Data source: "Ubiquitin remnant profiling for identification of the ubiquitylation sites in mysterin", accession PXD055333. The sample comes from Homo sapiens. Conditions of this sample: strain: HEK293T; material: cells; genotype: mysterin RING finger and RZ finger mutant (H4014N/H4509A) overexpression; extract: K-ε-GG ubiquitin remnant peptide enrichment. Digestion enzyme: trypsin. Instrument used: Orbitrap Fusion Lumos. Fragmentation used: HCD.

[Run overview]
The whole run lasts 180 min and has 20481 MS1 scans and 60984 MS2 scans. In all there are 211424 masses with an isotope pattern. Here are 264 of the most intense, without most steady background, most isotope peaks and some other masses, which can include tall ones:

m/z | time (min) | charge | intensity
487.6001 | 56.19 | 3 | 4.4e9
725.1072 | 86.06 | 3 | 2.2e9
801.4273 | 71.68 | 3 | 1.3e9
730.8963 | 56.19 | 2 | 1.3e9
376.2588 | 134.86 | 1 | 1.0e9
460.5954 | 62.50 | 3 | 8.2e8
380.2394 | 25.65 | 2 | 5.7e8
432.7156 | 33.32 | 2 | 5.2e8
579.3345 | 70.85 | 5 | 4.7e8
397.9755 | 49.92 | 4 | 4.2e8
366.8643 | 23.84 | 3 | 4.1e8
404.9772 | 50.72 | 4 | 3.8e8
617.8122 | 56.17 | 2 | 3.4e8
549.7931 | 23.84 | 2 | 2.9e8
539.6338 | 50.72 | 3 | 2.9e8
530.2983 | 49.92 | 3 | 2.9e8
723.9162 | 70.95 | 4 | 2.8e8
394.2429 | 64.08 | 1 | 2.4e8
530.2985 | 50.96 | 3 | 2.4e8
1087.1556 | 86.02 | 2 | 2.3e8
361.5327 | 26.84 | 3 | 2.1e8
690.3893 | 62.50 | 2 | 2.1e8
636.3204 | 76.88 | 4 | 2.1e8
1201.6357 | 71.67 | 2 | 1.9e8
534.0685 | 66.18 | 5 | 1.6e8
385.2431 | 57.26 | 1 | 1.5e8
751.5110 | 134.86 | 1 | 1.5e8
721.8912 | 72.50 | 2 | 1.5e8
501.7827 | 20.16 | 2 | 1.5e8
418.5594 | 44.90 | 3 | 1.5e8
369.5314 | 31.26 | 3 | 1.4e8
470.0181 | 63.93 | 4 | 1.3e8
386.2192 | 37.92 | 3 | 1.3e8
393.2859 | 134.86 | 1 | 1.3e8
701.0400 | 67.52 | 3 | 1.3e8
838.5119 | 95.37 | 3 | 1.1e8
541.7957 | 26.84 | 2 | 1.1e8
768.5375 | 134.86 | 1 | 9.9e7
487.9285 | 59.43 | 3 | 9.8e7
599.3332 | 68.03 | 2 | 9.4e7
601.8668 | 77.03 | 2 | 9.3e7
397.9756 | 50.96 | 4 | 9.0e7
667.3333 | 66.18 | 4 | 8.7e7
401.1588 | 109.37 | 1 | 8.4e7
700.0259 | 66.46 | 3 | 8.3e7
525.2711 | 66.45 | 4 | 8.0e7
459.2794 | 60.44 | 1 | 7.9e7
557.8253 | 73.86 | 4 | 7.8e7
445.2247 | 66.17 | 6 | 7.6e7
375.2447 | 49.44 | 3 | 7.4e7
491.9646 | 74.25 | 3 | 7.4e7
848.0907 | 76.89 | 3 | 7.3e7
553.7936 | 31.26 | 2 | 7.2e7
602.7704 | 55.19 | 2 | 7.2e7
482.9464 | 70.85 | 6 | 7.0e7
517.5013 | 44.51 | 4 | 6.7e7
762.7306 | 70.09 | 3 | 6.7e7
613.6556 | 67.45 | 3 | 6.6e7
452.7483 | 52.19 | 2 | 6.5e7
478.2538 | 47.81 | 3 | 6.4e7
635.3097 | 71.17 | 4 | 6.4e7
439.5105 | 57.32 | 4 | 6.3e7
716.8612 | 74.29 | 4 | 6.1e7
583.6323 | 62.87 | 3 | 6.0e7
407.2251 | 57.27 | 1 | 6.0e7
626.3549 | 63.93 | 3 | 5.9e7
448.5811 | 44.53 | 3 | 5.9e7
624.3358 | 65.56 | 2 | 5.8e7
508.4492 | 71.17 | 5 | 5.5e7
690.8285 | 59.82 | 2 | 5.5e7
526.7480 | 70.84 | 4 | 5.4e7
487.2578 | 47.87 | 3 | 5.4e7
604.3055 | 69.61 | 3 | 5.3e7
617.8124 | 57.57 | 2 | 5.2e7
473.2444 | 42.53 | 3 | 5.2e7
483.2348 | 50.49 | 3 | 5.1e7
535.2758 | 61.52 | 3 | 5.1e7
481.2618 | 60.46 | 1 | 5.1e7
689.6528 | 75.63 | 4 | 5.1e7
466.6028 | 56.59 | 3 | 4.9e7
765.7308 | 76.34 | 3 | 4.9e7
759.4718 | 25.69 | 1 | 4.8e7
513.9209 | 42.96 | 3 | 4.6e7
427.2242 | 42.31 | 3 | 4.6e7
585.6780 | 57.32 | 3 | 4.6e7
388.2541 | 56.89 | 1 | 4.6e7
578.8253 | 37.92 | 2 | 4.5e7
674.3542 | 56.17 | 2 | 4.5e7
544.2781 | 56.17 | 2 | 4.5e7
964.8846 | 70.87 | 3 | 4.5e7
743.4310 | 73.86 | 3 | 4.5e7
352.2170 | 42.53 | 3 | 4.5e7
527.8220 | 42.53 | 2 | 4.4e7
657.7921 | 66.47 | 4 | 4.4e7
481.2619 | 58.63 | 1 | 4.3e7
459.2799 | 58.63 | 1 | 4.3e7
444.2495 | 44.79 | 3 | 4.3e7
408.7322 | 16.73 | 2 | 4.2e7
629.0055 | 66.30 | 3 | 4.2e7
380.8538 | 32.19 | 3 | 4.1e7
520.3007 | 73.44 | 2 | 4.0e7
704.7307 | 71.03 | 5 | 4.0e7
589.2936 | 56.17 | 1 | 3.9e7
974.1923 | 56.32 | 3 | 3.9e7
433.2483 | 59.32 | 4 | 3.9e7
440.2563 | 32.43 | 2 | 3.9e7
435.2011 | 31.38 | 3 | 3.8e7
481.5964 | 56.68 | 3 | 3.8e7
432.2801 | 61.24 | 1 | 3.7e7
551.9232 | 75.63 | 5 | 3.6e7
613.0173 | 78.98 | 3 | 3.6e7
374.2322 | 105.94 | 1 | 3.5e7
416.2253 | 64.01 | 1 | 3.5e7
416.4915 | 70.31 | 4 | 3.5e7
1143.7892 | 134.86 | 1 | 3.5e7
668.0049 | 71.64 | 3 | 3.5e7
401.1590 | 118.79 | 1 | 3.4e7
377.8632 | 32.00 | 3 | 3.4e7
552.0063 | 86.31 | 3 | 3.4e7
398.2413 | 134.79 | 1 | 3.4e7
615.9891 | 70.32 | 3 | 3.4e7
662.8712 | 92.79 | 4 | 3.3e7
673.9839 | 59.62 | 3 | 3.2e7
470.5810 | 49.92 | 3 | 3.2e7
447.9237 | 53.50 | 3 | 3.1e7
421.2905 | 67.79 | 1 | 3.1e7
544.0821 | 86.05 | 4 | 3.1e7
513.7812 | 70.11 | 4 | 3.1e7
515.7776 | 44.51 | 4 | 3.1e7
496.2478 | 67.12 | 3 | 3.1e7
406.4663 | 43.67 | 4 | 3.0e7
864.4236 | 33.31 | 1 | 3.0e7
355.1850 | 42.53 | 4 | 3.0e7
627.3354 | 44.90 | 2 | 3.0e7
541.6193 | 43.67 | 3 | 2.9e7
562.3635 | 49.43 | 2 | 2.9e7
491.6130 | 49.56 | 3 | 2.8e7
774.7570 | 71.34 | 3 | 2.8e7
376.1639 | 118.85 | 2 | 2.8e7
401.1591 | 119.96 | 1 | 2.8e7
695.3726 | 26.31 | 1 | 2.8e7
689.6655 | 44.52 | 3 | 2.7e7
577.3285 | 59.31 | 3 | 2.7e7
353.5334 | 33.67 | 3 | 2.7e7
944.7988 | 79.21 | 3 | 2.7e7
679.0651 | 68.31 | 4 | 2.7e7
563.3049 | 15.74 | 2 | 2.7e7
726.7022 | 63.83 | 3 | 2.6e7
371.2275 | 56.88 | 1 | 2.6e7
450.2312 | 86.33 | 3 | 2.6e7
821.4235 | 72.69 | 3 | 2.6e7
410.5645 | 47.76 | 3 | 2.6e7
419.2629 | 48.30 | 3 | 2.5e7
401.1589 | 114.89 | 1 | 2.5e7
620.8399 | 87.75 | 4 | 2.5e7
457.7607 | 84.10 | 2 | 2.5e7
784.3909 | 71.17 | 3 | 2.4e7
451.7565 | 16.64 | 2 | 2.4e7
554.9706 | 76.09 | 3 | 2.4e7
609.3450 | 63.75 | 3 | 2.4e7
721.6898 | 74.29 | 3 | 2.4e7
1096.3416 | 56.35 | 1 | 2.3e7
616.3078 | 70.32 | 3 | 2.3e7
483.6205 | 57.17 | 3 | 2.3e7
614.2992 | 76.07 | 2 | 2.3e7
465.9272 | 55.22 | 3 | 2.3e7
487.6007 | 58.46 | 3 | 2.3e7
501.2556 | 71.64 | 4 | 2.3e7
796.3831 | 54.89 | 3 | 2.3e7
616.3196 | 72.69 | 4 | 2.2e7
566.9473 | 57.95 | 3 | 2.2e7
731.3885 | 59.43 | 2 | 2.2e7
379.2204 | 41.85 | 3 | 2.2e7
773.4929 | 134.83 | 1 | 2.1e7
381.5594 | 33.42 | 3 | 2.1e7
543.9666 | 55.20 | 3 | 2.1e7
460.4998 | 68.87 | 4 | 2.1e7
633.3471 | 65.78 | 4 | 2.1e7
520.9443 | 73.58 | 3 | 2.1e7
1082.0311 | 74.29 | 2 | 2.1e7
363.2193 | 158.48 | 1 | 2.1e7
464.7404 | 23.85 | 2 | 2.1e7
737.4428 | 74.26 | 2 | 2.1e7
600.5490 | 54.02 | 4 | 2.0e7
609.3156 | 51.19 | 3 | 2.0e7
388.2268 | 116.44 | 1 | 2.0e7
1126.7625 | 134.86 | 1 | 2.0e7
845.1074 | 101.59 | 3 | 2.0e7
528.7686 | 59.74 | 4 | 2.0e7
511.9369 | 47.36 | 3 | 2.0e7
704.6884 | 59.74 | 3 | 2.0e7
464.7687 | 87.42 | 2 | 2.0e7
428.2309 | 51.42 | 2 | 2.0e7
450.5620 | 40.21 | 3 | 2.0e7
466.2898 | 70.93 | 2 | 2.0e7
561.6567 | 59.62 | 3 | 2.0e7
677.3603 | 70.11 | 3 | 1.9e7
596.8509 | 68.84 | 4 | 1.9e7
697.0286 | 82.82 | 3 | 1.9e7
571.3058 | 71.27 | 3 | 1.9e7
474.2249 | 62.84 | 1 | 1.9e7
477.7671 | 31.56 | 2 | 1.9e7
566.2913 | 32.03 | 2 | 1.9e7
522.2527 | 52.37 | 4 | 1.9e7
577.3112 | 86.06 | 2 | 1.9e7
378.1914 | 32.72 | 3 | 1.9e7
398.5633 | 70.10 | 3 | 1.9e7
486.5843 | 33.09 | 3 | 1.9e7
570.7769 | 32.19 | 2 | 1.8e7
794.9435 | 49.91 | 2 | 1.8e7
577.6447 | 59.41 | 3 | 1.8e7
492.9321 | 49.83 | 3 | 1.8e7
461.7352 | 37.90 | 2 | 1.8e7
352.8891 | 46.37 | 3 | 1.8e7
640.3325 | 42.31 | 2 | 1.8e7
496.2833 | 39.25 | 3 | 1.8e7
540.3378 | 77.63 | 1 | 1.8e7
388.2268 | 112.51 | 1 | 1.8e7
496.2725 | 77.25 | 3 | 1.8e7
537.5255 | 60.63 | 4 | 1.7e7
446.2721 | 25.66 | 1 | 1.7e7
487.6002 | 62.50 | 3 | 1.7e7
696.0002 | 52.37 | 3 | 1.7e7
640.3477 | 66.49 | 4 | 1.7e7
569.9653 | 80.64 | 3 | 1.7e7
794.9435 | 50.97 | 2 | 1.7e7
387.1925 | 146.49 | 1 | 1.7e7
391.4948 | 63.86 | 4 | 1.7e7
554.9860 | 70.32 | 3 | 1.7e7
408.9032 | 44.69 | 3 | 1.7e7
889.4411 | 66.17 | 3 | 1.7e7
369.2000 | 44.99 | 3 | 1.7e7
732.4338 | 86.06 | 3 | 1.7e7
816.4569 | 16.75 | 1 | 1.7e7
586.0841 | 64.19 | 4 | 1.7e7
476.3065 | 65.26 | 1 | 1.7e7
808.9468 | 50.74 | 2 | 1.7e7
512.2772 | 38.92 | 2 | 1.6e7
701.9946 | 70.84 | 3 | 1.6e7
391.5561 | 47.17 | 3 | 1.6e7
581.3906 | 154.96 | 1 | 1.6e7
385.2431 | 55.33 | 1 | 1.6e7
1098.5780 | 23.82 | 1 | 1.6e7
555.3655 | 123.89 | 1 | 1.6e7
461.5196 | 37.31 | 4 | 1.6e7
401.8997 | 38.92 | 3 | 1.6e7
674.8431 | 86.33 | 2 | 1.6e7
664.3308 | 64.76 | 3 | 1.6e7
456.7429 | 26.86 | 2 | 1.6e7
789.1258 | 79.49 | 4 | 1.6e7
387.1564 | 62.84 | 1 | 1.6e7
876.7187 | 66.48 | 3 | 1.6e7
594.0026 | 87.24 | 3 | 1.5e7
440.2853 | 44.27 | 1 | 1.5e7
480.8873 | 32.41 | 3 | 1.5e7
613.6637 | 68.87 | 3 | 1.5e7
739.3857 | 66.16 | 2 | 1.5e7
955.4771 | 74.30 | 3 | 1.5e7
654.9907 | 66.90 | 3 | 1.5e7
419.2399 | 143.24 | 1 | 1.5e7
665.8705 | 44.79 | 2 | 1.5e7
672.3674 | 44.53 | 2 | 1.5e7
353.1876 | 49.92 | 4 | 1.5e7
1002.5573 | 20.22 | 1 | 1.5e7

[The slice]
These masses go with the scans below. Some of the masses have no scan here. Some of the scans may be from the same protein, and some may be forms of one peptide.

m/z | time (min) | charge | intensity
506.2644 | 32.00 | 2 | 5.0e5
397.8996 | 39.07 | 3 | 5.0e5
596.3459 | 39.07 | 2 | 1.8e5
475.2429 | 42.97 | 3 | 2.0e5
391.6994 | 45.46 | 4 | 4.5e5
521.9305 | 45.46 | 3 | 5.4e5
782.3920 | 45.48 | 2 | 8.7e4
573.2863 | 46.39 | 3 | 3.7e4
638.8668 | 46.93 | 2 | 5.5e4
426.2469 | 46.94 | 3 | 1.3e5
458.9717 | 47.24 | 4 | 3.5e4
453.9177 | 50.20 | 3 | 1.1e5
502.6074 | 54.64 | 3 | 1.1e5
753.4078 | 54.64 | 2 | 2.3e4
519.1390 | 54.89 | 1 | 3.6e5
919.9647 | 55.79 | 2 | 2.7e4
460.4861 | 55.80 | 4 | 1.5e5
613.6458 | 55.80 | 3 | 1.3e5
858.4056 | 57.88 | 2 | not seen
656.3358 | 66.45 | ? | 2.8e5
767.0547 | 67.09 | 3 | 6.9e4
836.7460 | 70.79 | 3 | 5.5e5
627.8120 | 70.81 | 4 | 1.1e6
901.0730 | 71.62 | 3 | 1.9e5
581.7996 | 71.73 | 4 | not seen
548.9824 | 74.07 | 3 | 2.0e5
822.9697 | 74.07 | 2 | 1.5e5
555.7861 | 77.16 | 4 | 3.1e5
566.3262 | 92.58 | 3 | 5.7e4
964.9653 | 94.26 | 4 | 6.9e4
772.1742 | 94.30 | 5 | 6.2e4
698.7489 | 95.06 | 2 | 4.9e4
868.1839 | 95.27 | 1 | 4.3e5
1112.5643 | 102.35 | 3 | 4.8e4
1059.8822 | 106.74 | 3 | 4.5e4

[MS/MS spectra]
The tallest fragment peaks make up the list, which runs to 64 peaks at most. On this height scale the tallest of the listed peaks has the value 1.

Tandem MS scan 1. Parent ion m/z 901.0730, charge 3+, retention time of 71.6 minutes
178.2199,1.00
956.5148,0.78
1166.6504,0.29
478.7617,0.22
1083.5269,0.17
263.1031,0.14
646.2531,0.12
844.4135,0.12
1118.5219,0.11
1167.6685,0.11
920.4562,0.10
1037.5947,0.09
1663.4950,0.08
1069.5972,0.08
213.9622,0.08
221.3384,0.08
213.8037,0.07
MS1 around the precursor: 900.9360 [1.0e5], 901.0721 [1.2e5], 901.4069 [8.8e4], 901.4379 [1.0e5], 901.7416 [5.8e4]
Annotation:
956.5148 → y7
478.7617 → y7^2
1069.5972 → y8 +I
1166.6504 → y9 +P
646.2531 → b6
Best match: AADC(+57.02)EVEQWDSDEPIPAK(+114.04)ELER [low, 60%]
Source protein: Glyoxylate reductase/hydroxypyruvate reductase (GRHPR, Q9UBQ7), if the peptide is right

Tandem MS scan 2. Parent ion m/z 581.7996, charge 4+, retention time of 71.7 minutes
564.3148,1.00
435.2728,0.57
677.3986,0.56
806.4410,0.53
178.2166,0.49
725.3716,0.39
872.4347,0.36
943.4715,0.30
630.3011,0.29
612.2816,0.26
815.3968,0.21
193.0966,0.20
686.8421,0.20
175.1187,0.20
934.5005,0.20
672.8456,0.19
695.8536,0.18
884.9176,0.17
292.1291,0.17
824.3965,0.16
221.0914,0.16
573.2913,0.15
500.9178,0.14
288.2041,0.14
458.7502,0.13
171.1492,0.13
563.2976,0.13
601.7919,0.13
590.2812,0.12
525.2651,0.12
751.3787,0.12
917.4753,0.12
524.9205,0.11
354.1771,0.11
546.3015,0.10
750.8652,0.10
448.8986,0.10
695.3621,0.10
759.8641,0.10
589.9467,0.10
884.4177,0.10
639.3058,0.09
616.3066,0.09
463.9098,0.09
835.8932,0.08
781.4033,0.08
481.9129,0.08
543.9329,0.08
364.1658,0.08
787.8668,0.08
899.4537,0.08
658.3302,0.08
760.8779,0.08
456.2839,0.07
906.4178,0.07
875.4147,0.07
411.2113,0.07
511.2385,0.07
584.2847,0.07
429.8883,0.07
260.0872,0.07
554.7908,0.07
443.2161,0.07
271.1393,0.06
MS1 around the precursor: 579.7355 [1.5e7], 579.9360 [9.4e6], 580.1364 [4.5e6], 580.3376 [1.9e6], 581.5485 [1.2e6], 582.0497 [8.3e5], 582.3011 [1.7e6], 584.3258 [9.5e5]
Annotation:
175.1187 → y1 +R
288.2041 → y2 +I
435.2728 → y3 +F
564.3148 → y4 +E
677.3986 → y5 +L
806.4410 → y6 +E
934.5005 → y7 +Q
875.4147 → b6
639.3058 → b10^2
695.8536 → b11^2 +L
824.3965 → b13^2 +QE
546.3015 → y4-H2O
917.4753 → y7-NH3
458.7502 → y7-H2O^2
354.1771 → b2-H2O
601.7919 → b9-H2O^2
630.3011 → b10-H2O^2
686.8421 → b11-H2O^2
750.8652 → b12-H2O^2
815.3968 → b13-H2O^2
872.4347 → b14-NH3^2
Best match: EK(+114.04)IDFQHAHGLQELEFIR [very high, 99%]
Source protein: E3 SUMO-protein ligase ZNF451 (ZNF451, Q9Y4E5)

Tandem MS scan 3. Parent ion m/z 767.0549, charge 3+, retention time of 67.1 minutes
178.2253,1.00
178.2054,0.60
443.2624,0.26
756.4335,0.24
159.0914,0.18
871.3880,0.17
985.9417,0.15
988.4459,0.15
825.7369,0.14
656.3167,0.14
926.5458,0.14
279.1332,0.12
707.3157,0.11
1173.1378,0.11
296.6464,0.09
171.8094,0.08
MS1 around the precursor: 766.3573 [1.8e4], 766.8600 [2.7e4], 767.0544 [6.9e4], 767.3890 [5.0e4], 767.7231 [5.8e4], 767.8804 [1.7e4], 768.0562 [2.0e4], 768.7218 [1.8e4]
Annotation:
443.2624 → y4
756.4335 → y6 +AK(+114.04)
926.5458 → y8 +AV
988.4459 → b11
159.0914 → imm W
Best match: MGVSGPSGSDLWAGAAVAK(+114.04)PQAK [low, 60%]
Source protein: PAS domain-containing serine/threonine-protein kinase (PASK, Q96RG2), if the peptide is right

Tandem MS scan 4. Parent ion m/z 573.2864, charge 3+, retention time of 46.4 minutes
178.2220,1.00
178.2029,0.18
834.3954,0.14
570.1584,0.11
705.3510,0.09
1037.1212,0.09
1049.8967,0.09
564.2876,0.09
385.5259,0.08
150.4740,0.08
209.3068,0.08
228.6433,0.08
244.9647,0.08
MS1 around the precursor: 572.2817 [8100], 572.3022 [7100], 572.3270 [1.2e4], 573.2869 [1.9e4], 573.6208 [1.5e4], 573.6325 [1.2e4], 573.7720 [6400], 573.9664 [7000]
Annotation:
705.3510 → y4
834.3954 → y5 +E
Best match: RVAEEWLEC(+57.02)QK(+114.04)R [low, 60%]
Source protein: Protein FAM193A (FAM193A, P78312), if the peptide is right

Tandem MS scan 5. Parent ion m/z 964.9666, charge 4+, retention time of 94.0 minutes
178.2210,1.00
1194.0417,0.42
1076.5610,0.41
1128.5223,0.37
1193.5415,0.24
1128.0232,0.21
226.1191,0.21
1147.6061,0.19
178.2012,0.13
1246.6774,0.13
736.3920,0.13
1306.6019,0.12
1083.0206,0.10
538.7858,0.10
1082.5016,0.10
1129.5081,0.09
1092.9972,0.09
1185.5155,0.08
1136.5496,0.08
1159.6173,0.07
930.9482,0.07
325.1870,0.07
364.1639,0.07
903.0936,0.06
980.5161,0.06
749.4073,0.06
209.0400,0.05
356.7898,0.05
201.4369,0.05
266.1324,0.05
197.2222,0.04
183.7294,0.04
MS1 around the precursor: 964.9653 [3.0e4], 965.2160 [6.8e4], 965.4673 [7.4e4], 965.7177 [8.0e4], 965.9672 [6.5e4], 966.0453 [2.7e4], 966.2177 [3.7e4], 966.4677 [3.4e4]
Annotation:
1076.5610 → y9
538.7858 → y9^2
1147.6061 → y10 +A
1246.6774 → y11 +V
736.3920 → y13^2 +PQ
930.9482 → b14^2
1128.0232 → b17^2 +YC(+57.02)A
1193.5415 → b18^2 +M
325.1870 → int(PQV)
364.1639 → int(PHE)
1128.5223 → b17^2+i
1194.0417 → b18^2+i
Best match: WVYHNHIFWTLPHEYC(+57.02)AMPQVAPDLYAELQK [low, 60%]
Source protein: Damage-control phosphatase ARMT1 (ARMT1, Q9H993), if the peptide is right

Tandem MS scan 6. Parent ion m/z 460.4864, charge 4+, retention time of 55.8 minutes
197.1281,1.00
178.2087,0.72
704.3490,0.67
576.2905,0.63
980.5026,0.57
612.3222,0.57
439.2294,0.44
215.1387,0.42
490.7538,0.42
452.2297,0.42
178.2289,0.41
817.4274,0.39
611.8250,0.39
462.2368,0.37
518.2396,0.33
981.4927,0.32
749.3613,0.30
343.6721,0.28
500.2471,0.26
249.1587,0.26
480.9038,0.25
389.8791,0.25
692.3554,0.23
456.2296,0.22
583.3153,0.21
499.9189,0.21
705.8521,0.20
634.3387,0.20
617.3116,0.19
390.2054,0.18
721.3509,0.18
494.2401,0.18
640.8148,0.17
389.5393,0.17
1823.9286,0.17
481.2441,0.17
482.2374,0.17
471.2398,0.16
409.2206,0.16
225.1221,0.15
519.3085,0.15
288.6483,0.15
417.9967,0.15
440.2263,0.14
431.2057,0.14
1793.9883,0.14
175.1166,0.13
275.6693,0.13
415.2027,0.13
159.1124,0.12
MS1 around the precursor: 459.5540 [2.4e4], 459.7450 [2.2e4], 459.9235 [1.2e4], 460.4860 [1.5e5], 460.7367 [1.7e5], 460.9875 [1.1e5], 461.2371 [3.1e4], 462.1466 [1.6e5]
Annotation:
175.1166 → y1 +R
439.2294 → y3 +TY
576.2905 → y4 +H
288.6483 → y4^2
704.3490 → y5 +Q
817.4274 → y6 +I
409.2206 → y6^2
980.5026 → y7 +Y
490.7538 → y7^2
611.8250 → y8^2 +K(+114.04)
705.8521 → y10^2 +GM
749.3613 → y11^2 +S
499.9189 → y11^3
343.6721 → y5-H2O^2
482.2374 → y7-NH3^2
225.1221 → b2-H2O
215.1387 → a2
456.2296 → parent-NH3^4
431.2057 → int(GMK(+114.04))
518.2396 → int(SGMK(+114.04))
612.3222 → y8^2+i
Best match: EIVSGMK(+114.04)YIQHTYR [very high, 99%]
Source protein: Rho GDP-dissociation inhibitor 1 (ARHGDIA, P52565)

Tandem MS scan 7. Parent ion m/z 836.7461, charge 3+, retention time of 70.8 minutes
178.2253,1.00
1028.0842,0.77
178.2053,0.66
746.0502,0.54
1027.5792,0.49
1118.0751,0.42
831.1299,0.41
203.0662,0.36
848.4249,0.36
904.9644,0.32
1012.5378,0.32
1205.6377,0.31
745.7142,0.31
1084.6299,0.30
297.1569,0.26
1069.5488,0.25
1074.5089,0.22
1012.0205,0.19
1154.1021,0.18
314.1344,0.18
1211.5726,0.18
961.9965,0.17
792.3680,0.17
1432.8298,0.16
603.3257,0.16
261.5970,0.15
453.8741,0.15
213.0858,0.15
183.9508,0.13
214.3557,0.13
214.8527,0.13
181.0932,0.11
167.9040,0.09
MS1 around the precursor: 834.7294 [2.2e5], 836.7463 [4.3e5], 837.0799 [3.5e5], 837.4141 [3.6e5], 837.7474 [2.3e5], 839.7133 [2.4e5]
Annotation:
1074.5089 → y10
1211.5726 → y11 +H
848.4249 → y14^2 +LEK(+114.04)
904.9644 → y15^2 +L
1012.0205 → y17^2 +TL
1069.5488 → y18^2 +D
1118.0751 → y19^2 +P
745.7142 → y19^3
203.0662 → b2 +SD
314.1344 → int(PDT)
746.0502 → y19^3+i
Best match: SDAPDTLLLEK(+114.04)HADYIASYGSK [high, 85%]
Source protein: Geranylgeranyl transferase type-2 subunit beta (RABGGTB, P53611)

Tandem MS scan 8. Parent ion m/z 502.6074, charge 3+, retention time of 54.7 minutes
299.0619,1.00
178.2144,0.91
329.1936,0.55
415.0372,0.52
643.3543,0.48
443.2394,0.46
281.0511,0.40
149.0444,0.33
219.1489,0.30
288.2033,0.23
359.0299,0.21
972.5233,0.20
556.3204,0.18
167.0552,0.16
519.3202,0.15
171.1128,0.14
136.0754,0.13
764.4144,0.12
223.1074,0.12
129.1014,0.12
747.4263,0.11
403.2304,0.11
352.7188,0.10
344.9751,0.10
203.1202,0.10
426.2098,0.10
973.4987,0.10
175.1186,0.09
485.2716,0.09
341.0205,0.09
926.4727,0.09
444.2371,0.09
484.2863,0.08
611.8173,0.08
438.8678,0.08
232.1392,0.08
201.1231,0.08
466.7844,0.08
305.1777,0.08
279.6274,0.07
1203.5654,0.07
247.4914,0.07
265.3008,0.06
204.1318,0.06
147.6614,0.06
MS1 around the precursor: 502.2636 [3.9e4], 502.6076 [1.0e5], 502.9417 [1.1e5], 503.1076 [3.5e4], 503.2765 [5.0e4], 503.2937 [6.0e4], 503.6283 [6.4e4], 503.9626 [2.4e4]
Annotation:
175.1186 → y1 +R
232.1392 → y2 +G
329.1936 → y3 +P
443.2394 → y4 +N
556.3204 → y5 +L
643.3543 → y6 +S
972.5233 → y8 +SK(+114.04)
611.8173 → y10^2 +SY
171.1128 → b2 +LG
426.2098 → y4-NH3
136.0754 → imm Y
Best match: LGLSYSK(+114.04)SLNPGR [very high, 99%]
Source protein: BLOC-2 complex member HPS6 (HPS6, Q86YV9)

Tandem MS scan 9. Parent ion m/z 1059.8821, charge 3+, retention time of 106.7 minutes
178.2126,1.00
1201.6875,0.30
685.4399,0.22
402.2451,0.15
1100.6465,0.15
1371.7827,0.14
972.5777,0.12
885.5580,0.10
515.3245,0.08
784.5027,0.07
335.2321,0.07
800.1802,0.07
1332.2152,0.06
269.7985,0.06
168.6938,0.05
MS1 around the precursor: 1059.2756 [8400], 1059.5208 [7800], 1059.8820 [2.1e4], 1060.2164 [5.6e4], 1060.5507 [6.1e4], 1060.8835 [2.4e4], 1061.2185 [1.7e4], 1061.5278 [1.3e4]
Annotation:
402.2451 → y4
515.3245 → y5 +I
685.4399 → y7 +GI
784.5027 → y8 +V
885.5580 → y9 +T
972.5777 → y10 +S
1100.6465 → y11 +Q
1201.6875 → y12 +T
1371.7827 → y14 +GL
Best match: NGGWTSWKPLWLC(+57.02)GYGLTQSTVGIIGLGR [high, 90%]
Source protein: Glyoxylate reductase/hydroxypyruvate reductase (GRHPR, Q9UBQ7)

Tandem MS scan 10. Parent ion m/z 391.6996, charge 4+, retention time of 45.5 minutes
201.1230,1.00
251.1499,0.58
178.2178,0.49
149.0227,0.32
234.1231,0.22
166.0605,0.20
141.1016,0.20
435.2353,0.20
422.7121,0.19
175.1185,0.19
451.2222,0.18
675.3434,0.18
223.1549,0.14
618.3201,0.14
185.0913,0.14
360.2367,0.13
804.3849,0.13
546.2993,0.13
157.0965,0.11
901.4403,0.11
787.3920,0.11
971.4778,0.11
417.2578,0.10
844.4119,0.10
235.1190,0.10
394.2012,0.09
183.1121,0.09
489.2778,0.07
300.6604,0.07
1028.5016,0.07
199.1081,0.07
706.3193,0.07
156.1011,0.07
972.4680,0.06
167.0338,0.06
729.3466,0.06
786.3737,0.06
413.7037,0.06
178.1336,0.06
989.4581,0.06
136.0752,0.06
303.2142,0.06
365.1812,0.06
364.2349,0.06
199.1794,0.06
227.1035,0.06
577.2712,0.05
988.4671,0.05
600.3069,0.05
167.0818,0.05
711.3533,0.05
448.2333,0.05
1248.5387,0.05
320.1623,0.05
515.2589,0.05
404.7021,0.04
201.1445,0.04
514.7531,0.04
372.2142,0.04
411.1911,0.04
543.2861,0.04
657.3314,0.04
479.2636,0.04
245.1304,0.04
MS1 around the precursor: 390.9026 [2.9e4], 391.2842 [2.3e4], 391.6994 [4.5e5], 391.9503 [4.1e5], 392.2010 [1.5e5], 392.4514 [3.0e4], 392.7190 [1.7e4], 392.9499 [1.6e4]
Annotation:
175.1185 → y1 +R
417.2578 → y2 +K(+114.04)
546.2993 → y3 +E
675.3434 → y4 +E
804.3849 → y5 +E
901.4403 → y6 +P
451.2222 → y6^2
988.4671 → y7 +S
479.2636 → b4
657.3314 → y4-H2O
786.3737 → y5-H2O
201.1230 → a2
364.2349 → int(LLH)
435.2353 → int(LHPS)
Best match: DLLHPSPEEEK(+114.04)R [very high, 99%]
Source protein: Small ribosomal subunit protein eS27 (RPS27, P42677)

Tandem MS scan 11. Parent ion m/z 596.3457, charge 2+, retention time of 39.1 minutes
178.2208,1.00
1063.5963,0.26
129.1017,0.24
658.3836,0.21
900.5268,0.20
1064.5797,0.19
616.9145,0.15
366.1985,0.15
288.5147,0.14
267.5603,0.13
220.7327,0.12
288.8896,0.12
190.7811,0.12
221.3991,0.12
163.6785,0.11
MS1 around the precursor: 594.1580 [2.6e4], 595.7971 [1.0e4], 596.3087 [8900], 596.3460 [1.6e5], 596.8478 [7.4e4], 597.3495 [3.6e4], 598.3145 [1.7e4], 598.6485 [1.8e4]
Annotation:
658.3836 → y6
900.5268 → y7 +K(+114.04)
1063.5963 → y8 +Y
Best match: KYK(+114.04)EALLGR [high, 90%]
Source protein: Rho GDP-dissociation inhibitor 1 (ARHGDIA, P52565)

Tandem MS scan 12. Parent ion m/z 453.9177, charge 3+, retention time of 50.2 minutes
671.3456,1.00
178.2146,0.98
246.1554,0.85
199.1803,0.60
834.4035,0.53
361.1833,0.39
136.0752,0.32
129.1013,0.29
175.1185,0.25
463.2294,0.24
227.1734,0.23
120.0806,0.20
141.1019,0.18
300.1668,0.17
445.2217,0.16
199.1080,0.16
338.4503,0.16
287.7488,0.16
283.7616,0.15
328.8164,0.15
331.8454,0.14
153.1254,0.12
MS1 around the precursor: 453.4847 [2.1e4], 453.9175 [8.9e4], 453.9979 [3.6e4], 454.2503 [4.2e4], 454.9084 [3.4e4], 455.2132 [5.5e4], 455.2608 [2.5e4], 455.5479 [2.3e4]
Annotation:
175.1185 → y1 +R
246.1554 → y2 +A
361.1833 → y3 +D
671.3456 → y6 +PNV
834.4035 → y7 +Y
227.1734 → b2 +LL
199.1803 → a2
300.1668 → int(GK(+114.04))
463.2294 → int(GK(+114.04)Y)
136.0752 → imm Y
Best match: LLGK(+114.04)YPNVDAR [very high, 99%]
Source protein: Ceramide glucosyltransferase (UGCG, Q16739)

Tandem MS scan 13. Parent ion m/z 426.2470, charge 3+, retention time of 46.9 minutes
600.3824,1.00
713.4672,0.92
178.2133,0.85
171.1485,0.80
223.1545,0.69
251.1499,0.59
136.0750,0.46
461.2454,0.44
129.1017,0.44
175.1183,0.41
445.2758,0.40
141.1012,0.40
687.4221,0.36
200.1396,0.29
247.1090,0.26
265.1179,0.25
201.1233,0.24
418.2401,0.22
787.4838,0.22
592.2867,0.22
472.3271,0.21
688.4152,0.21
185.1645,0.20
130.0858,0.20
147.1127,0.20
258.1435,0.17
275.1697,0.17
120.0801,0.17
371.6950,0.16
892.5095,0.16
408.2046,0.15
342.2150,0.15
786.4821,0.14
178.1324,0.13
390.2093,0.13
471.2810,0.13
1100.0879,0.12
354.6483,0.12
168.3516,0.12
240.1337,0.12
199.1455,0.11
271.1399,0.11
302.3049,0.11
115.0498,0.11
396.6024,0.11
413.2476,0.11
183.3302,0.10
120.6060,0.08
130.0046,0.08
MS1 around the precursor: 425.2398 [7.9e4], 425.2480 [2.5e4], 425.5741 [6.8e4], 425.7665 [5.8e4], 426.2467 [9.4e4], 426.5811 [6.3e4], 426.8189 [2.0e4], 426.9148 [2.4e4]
Annotation:
147.1127 → y1 +K
275.1697 → y2 +Q
445.2758 → y4 +GL
687.4221 → y5 +K(+114.04)
786.4821 → y6 +V
199.1455 → b2 +VV
129.1017 → y1-H2O
130.0858 → y1-NH3
258.1435 → y2-NH3
171.1485 → a2
413.2476 → int(K(+114.04)GL)
136.0750 → imm Y
Best match: VVEYVK(+114.04)GLQK [very high, 99%]
Source protein: Geranylgeranyl transferase type-2 subunit beta (RABGGTB, P53611)

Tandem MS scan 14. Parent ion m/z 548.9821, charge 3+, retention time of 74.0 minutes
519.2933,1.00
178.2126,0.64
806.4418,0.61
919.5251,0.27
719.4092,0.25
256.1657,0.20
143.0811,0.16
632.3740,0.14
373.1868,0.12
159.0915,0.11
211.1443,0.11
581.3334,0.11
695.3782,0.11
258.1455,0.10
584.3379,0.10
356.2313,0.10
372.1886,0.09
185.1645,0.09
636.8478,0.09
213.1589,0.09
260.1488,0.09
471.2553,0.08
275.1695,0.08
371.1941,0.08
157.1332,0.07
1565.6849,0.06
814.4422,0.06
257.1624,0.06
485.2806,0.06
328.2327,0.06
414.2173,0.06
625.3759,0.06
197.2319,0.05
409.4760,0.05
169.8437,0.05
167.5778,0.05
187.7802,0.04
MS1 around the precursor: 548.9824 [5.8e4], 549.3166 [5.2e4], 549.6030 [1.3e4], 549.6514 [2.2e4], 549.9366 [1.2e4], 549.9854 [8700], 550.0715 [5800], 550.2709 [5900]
Annotation:
275.1695 → y2 +QK
519.2933 → y4 +PF
260.1488 → y4^2
632.3740 → y5 +L
719.4092 → y6 +S
806.4418 → y7 +S
919.5251 → y8 +L
581.3334 → y9^2 +K(+114.04)
695.3782 → y11^2 +VE
143.0811 → b2 +AA
256.1657 → b3 +I
257.1624 → y2-H2O
258.1455 → y2-NH3
636.8478 → y10-H2O^2
185.1645 → int(IV-CO)
211.1443 → int(LP)
213.1589 → int(IV)
328.2327 → int(K(+114.04)L-CO)
356.2313 → int(K(+114.04)L)
372.1886 → int(EK(+114.04))
373.1868 → int(PFQ)
471.2553 → int(VEK(+114.04))
584.3379 → int(IVEK(+114.04))
Best match: AAIVEK(+114.04)LSSLPFQK [very high, 99%]
Source protein: Nuclear transport factor 2 (NUTF2, P61970)

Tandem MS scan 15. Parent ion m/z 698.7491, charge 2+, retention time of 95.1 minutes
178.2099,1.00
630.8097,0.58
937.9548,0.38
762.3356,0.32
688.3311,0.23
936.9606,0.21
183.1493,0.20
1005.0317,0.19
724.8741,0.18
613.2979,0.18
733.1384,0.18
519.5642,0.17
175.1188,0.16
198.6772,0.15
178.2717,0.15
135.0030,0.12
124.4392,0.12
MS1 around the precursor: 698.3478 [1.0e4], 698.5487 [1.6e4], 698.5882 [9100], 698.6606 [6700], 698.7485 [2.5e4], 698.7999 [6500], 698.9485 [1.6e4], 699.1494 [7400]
Annotation: -
Best match: no reliable match

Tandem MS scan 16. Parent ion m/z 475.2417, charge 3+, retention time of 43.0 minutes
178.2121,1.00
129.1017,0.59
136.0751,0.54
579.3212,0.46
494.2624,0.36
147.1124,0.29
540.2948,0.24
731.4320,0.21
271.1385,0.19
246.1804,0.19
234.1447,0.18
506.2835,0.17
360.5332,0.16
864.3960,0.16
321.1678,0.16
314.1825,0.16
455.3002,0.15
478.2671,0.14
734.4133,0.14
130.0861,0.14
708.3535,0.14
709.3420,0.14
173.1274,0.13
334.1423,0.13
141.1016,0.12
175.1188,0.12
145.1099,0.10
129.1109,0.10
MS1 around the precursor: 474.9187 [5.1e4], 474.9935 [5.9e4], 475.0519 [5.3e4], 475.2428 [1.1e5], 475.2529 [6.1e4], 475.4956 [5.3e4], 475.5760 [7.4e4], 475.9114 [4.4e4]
Annotation:
147.1124 → y1 +K
246.1804 → y2 +V
478.2671 → y4 +TM
579.3212 → y5 +T
708.3535 → y6 +E
314.1825 → b2 +AK(+114.04)
129.1017 → y1-H2O
130.0861 → y1-NH3
864.3960 → y8-H2O
334.1423 → int(TTM)
Best match: AK(+114.04)LDSSETTMVK [very high, 99%]
Source protein: SUMO-activating enzyme subunit 1 (SAE1, Q9UBE0)

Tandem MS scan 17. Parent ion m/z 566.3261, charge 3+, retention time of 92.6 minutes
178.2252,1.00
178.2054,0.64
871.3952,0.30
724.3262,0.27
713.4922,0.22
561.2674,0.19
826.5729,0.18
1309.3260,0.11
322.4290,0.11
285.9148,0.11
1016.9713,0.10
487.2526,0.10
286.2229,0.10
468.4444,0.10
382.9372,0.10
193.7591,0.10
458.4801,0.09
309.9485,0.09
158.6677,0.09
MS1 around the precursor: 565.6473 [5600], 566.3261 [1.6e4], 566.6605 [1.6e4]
Annotation:
713.4922 → y6
826.5729 → y7 +L
561.2674 → b5
724.3262 → b6 +Y
871.3952 → b7 +F
Best match: RTTSDYFLLQVLLK [high, 90%]
Source protein: SUMO-activating enzyme subunit 1 (SAE1, Q9UBE0)

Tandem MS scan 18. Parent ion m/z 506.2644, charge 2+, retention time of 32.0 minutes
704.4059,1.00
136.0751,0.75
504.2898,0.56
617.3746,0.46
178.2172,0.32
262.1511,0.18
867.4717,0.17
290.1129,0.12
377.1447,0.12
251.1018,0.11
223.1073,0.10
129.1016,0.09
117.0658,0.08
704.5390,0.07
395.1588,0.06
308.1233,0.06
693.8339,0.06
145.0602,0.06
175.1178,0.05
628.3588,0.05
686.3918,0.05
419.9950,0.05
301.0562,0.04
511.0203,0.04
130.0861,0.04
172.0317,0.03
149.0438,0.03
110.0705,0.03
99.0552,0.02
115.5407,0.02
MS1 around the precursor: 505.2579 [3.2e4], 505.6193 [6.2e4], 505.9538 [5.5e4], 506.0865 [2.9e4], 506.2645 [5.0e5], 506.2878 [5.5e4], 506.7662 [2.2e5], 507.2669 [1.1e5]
Annotation:
175.1178 → y1 +R
262.1511 → y2 +S
504.2898 → y3 +K(+114.04)
617.3746 → y4 +I
704.4059 → y5 +S
867.4717 → y6 +Y
145.0602 → b2 +GS
308.1233 → b3 +Y
395.1588 → b4 +S
686.3918 → y5-H2O
290.1129 → b3-H2O
377.1447 → b4-H2O
117.0658 → a2
223.1073 → int(SY-CO)
251.1018 → int(SY)
136.0751 → imm Y
Best match: GSYSIK(+114.04)SR [very high, 99%]
Source protein: Rho GDP-dissociation inhibitor 1 (ARHGDIA, P52565)

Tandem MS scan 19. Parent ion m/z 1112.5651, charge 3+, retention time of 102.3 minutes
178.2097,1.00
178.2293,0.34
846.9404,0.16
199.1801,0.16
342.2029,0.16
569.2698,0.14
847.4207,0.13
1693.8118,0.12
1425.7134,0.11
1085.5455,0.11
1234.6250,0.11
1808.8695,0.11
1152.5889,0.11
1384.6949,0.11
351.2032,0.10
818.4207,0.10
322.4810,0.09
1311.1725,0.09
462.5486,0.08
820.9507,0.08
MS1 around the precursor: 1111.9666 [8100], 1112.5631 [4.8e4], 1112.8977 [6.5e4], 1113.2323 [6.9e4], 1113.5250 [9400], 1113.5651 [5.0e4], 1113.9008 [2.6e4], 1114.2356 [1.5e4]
Annotation:
351.2032 → y3 +FGK
569.2698 → y5 +SM
1152.5889 → y9
1425.7134 → y11 +C(+57.02)L
818.4207 → y13^2 +PL
846.9404 → y14^2 +G
342.2029 → b3 +LID
1311.1725 → b23-H2O^2
199.1801 → a2
Best match: LIDLNNGEGQIFTIDGPLC(+57.02)LK(+114.04)NVQSMFGK [high, 90%]
Source protein: Integrator complex subunit 14 (INTS14, Q96SY0)

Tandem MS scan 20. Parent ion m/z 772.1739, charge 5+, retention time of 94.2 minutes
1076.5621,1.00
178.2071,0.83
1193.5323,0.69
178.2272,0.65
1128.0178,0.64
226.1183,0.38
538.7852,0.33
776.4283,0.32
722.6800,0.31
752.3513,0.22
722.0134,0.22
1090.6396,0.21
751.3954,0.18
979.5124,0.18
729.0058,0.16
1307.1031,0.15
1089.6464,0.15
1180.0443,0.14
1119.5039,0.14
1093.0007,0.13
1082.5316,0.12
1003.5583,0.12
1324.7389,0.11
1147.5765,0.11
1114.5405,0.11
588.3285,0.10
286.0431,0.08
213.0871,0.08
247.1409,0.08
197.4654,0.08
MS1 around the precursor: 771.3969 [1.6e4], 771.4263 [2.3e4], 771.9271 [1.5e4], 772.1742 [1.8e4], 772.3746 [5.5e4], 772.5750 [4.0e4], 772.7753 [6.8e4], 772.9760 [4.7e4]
Annotation:
588.3285 → y5
751.3954 → y6 +Y
979.5124 → y8 +DL
1076.5621 → y9 +P
538.7852 → y9^2
1147.5765 → y10 +A
1128.0178 → b17^2
752.3513 → b17^3
1193.5323 → b18^2 +M
1119.5039 → b17-NH3^2
213.0871 → int(PD)
226.1183 → int(PQ)
Best match: WVYHNHIFWTLPHEYC(+57.02)AMPQVAPDLYAELQK [low, 60%]
Source protein: Damage-control phosphatase ARMT1 (ARMT1, Q9H993), if the peptide is right

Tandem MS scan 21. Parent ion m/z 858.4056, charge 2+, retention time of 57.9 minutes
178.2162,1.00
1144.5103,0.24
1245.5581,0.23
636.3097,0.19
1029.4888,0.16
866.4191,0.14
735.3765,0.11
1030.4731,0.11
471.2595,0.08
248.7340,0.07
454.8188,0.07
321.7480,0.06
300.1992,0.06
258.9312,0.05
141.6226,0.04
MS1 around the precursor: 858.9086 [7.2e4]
Annotation:
636.3097 → y6
735.3765 → y7 +V
866.4191 → y8 +M
1029.4888 → y9 +Y
1144.5103 → y10 +D
1245.5581 → y11 +T
471.2595 → b3 +IDK(+114.04)
Best match: IDK(+114.04)TDYMVGSYGPR [high, 90%]
Source protein: Rho GDP-dissociation inhibitor 1 (ARHGDIA, P52565)

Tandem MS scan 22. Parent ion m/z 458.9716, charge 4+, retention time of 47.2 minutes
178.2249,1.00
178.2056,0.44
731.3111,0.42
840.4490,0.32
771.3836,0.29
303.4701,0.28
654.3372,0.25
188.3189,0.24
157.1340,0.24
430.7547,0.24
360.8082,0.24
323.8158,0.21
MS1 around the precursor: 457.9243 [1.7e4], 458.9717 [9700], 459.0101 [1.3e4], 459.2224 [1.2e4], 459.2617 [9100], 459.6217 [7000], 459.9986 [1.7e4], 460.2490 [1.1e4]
Annotation:
731.3111 → y6
771.3836 → b6
Best match: RK(+114.04)DAADFAIC(+57.02)MHAGR [low, 60%]
Source protein: E3 SUMO-protein ligase ZNF451 (ZNF451, Q9Y4E5), if the peptide is right

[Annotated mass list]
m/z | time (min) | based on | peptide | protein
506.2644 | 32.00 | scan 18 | GSYSIK(+114.04)SR | ARHGDIA
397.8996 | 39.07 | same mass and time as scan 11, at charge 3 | KYK(+114.04)EALLGR | ARHGDIA
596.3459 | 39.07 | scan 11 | KYK(+114.04)EALLGR | ARHGDIA
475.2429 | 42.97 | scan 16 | AK(+114.04)LDSSETTMVK | SAE1
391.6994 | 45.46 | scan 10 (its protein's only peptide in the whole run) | DLLHPSPEEEK(+114.04)R | RPS27 (rests on one peptide)
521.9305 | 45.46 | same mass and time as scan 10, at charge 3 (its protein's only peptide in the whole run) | DLLHPSPEEEK(+114.04)R | RPS27 (rests on one peptide)
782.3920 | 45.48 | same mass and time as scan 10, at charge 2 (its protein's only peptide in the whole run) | DLLHPSPEEEK(+114.04)R | RPS27 (rests on one peptide)
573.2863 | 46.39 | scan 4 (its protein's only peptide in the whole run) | RVAEEWLEC(+57.02)QK(+114.04)R (uncertain) | FAM193A, if the peptide is right (rests on one peptide)
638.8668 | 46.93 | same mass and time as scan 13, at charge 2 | VVEYVK(+114.04)GLQK | RABGGTB
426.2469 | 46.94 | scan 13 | VVEYVK(+114.04)GLQK | RABGGTB
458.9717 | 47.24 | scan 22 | RK(+114.04)DAADFAIC(+57.02)MHAGR (uncertain) | ZNF451, if the peptide is right
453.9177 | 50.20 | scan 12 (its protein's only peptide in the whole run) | LLGK(+114.04)YPNVDAR | UGCG (rests on one peptide)
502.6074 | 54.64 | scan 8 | LGLSYSK(+114.04)SLNPGR | HPS6
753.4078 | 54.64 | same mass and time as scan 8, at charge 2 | LGLSYSK(+114.04)SLNPGR | HPS6
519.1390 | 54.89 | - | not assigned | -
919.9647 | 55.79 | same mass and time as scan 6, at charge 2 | EIVSGMK(+114.04)YIQHTYR | ARHGDIA
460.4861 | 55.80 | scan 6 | EIVSGMK(+114.04)YIQHTYR | ARHGDIA
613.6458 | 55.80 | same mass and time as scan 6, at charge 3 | EIVSGMK(+114.04)YIQHTYR | ARHGDIA
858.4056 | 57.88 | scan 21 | IDK(+114.04)TDYMVGSYGPR | ARHGDIA
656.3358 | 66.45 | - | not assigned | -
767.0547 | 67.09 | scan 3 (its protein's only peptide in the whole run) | MGVSGPSGSDLWAGAAVAK(+114.04)PQAK (uncertain) | PASK, if the peptide is right (rests on one peptide)
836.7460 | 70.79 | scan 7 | SDAPDTLLLEK(+114.04)HADYIASYGSK | RABGGTB
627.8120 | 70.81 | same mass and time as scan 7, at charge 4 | SDAPDTLLLEK(+114.04)HADYIASYGSK | RABGGTB
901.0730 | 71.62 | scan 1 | AADC(+57.02)EVEQWDSDEPIPAK(+114.04)ELER (uncertain) | GRHPR, if the peptide is right
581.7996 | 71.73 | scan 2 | EK(+114.04)IDFQHAHGLQELEFIR | ZNF451
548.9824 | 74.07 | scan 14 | AAIVEK(+114.04)LSSLPFQK | NUTF2
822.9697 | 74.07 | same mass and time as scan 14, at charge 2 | AAIVEK(+114.04)LSSLPFQK | NUTF2
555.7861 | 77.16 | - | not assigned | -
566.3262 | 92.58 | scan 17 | RTTSDYFLLQVLLK | SAE1
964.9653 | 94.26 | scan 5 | WVYHNHIFWTLPHEYC(+57.02)AMPQVAPDLYAELQK (uncertain) | ARMT1, if the peptide is right
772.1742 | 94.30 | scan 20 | WVYHNHIFWTLPHEYC(+57.02)AMPQVAPDLYAELQK (uncertain) | ARMT1, if the peptide is right
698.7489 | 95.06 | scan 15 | not assigned | -
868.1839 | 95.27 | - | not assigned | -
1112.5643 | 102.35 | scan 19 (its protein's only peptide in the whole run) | LIDLNNGEGQIFTIDGPLC(+57.02)LK(+114.04)NVQSMFGK | INTS14 (rests on one peptide)
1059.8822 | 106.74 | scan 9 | NGGWTSWKPLWLC(+57.02)GYGLTQSTVGIIGLGR | GRHPR

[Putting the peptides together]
- Scans 6, 11, 18 and 21: 4 peptides of Rho GDP-dissociation inhibitor 1 (ARHGDIA, P52565). These scans cover residues 50-58, 121-134, 139-152 and 173-180 of its 204 residues.
- Scans 7 and 13: 2 peptides of Geranylgeranyl transferase type-2 subunit beta (RABGGTB, P53611). These scans cover residues 12-33 and 119-128 of its 331 residues.
- Scans 16 and 17: 2 peptides of SUMO-activating enzyme subunit 1 (SAE1, Q9UBE0). These scans cover residues 197-208 and 235-248 of its 346 residues.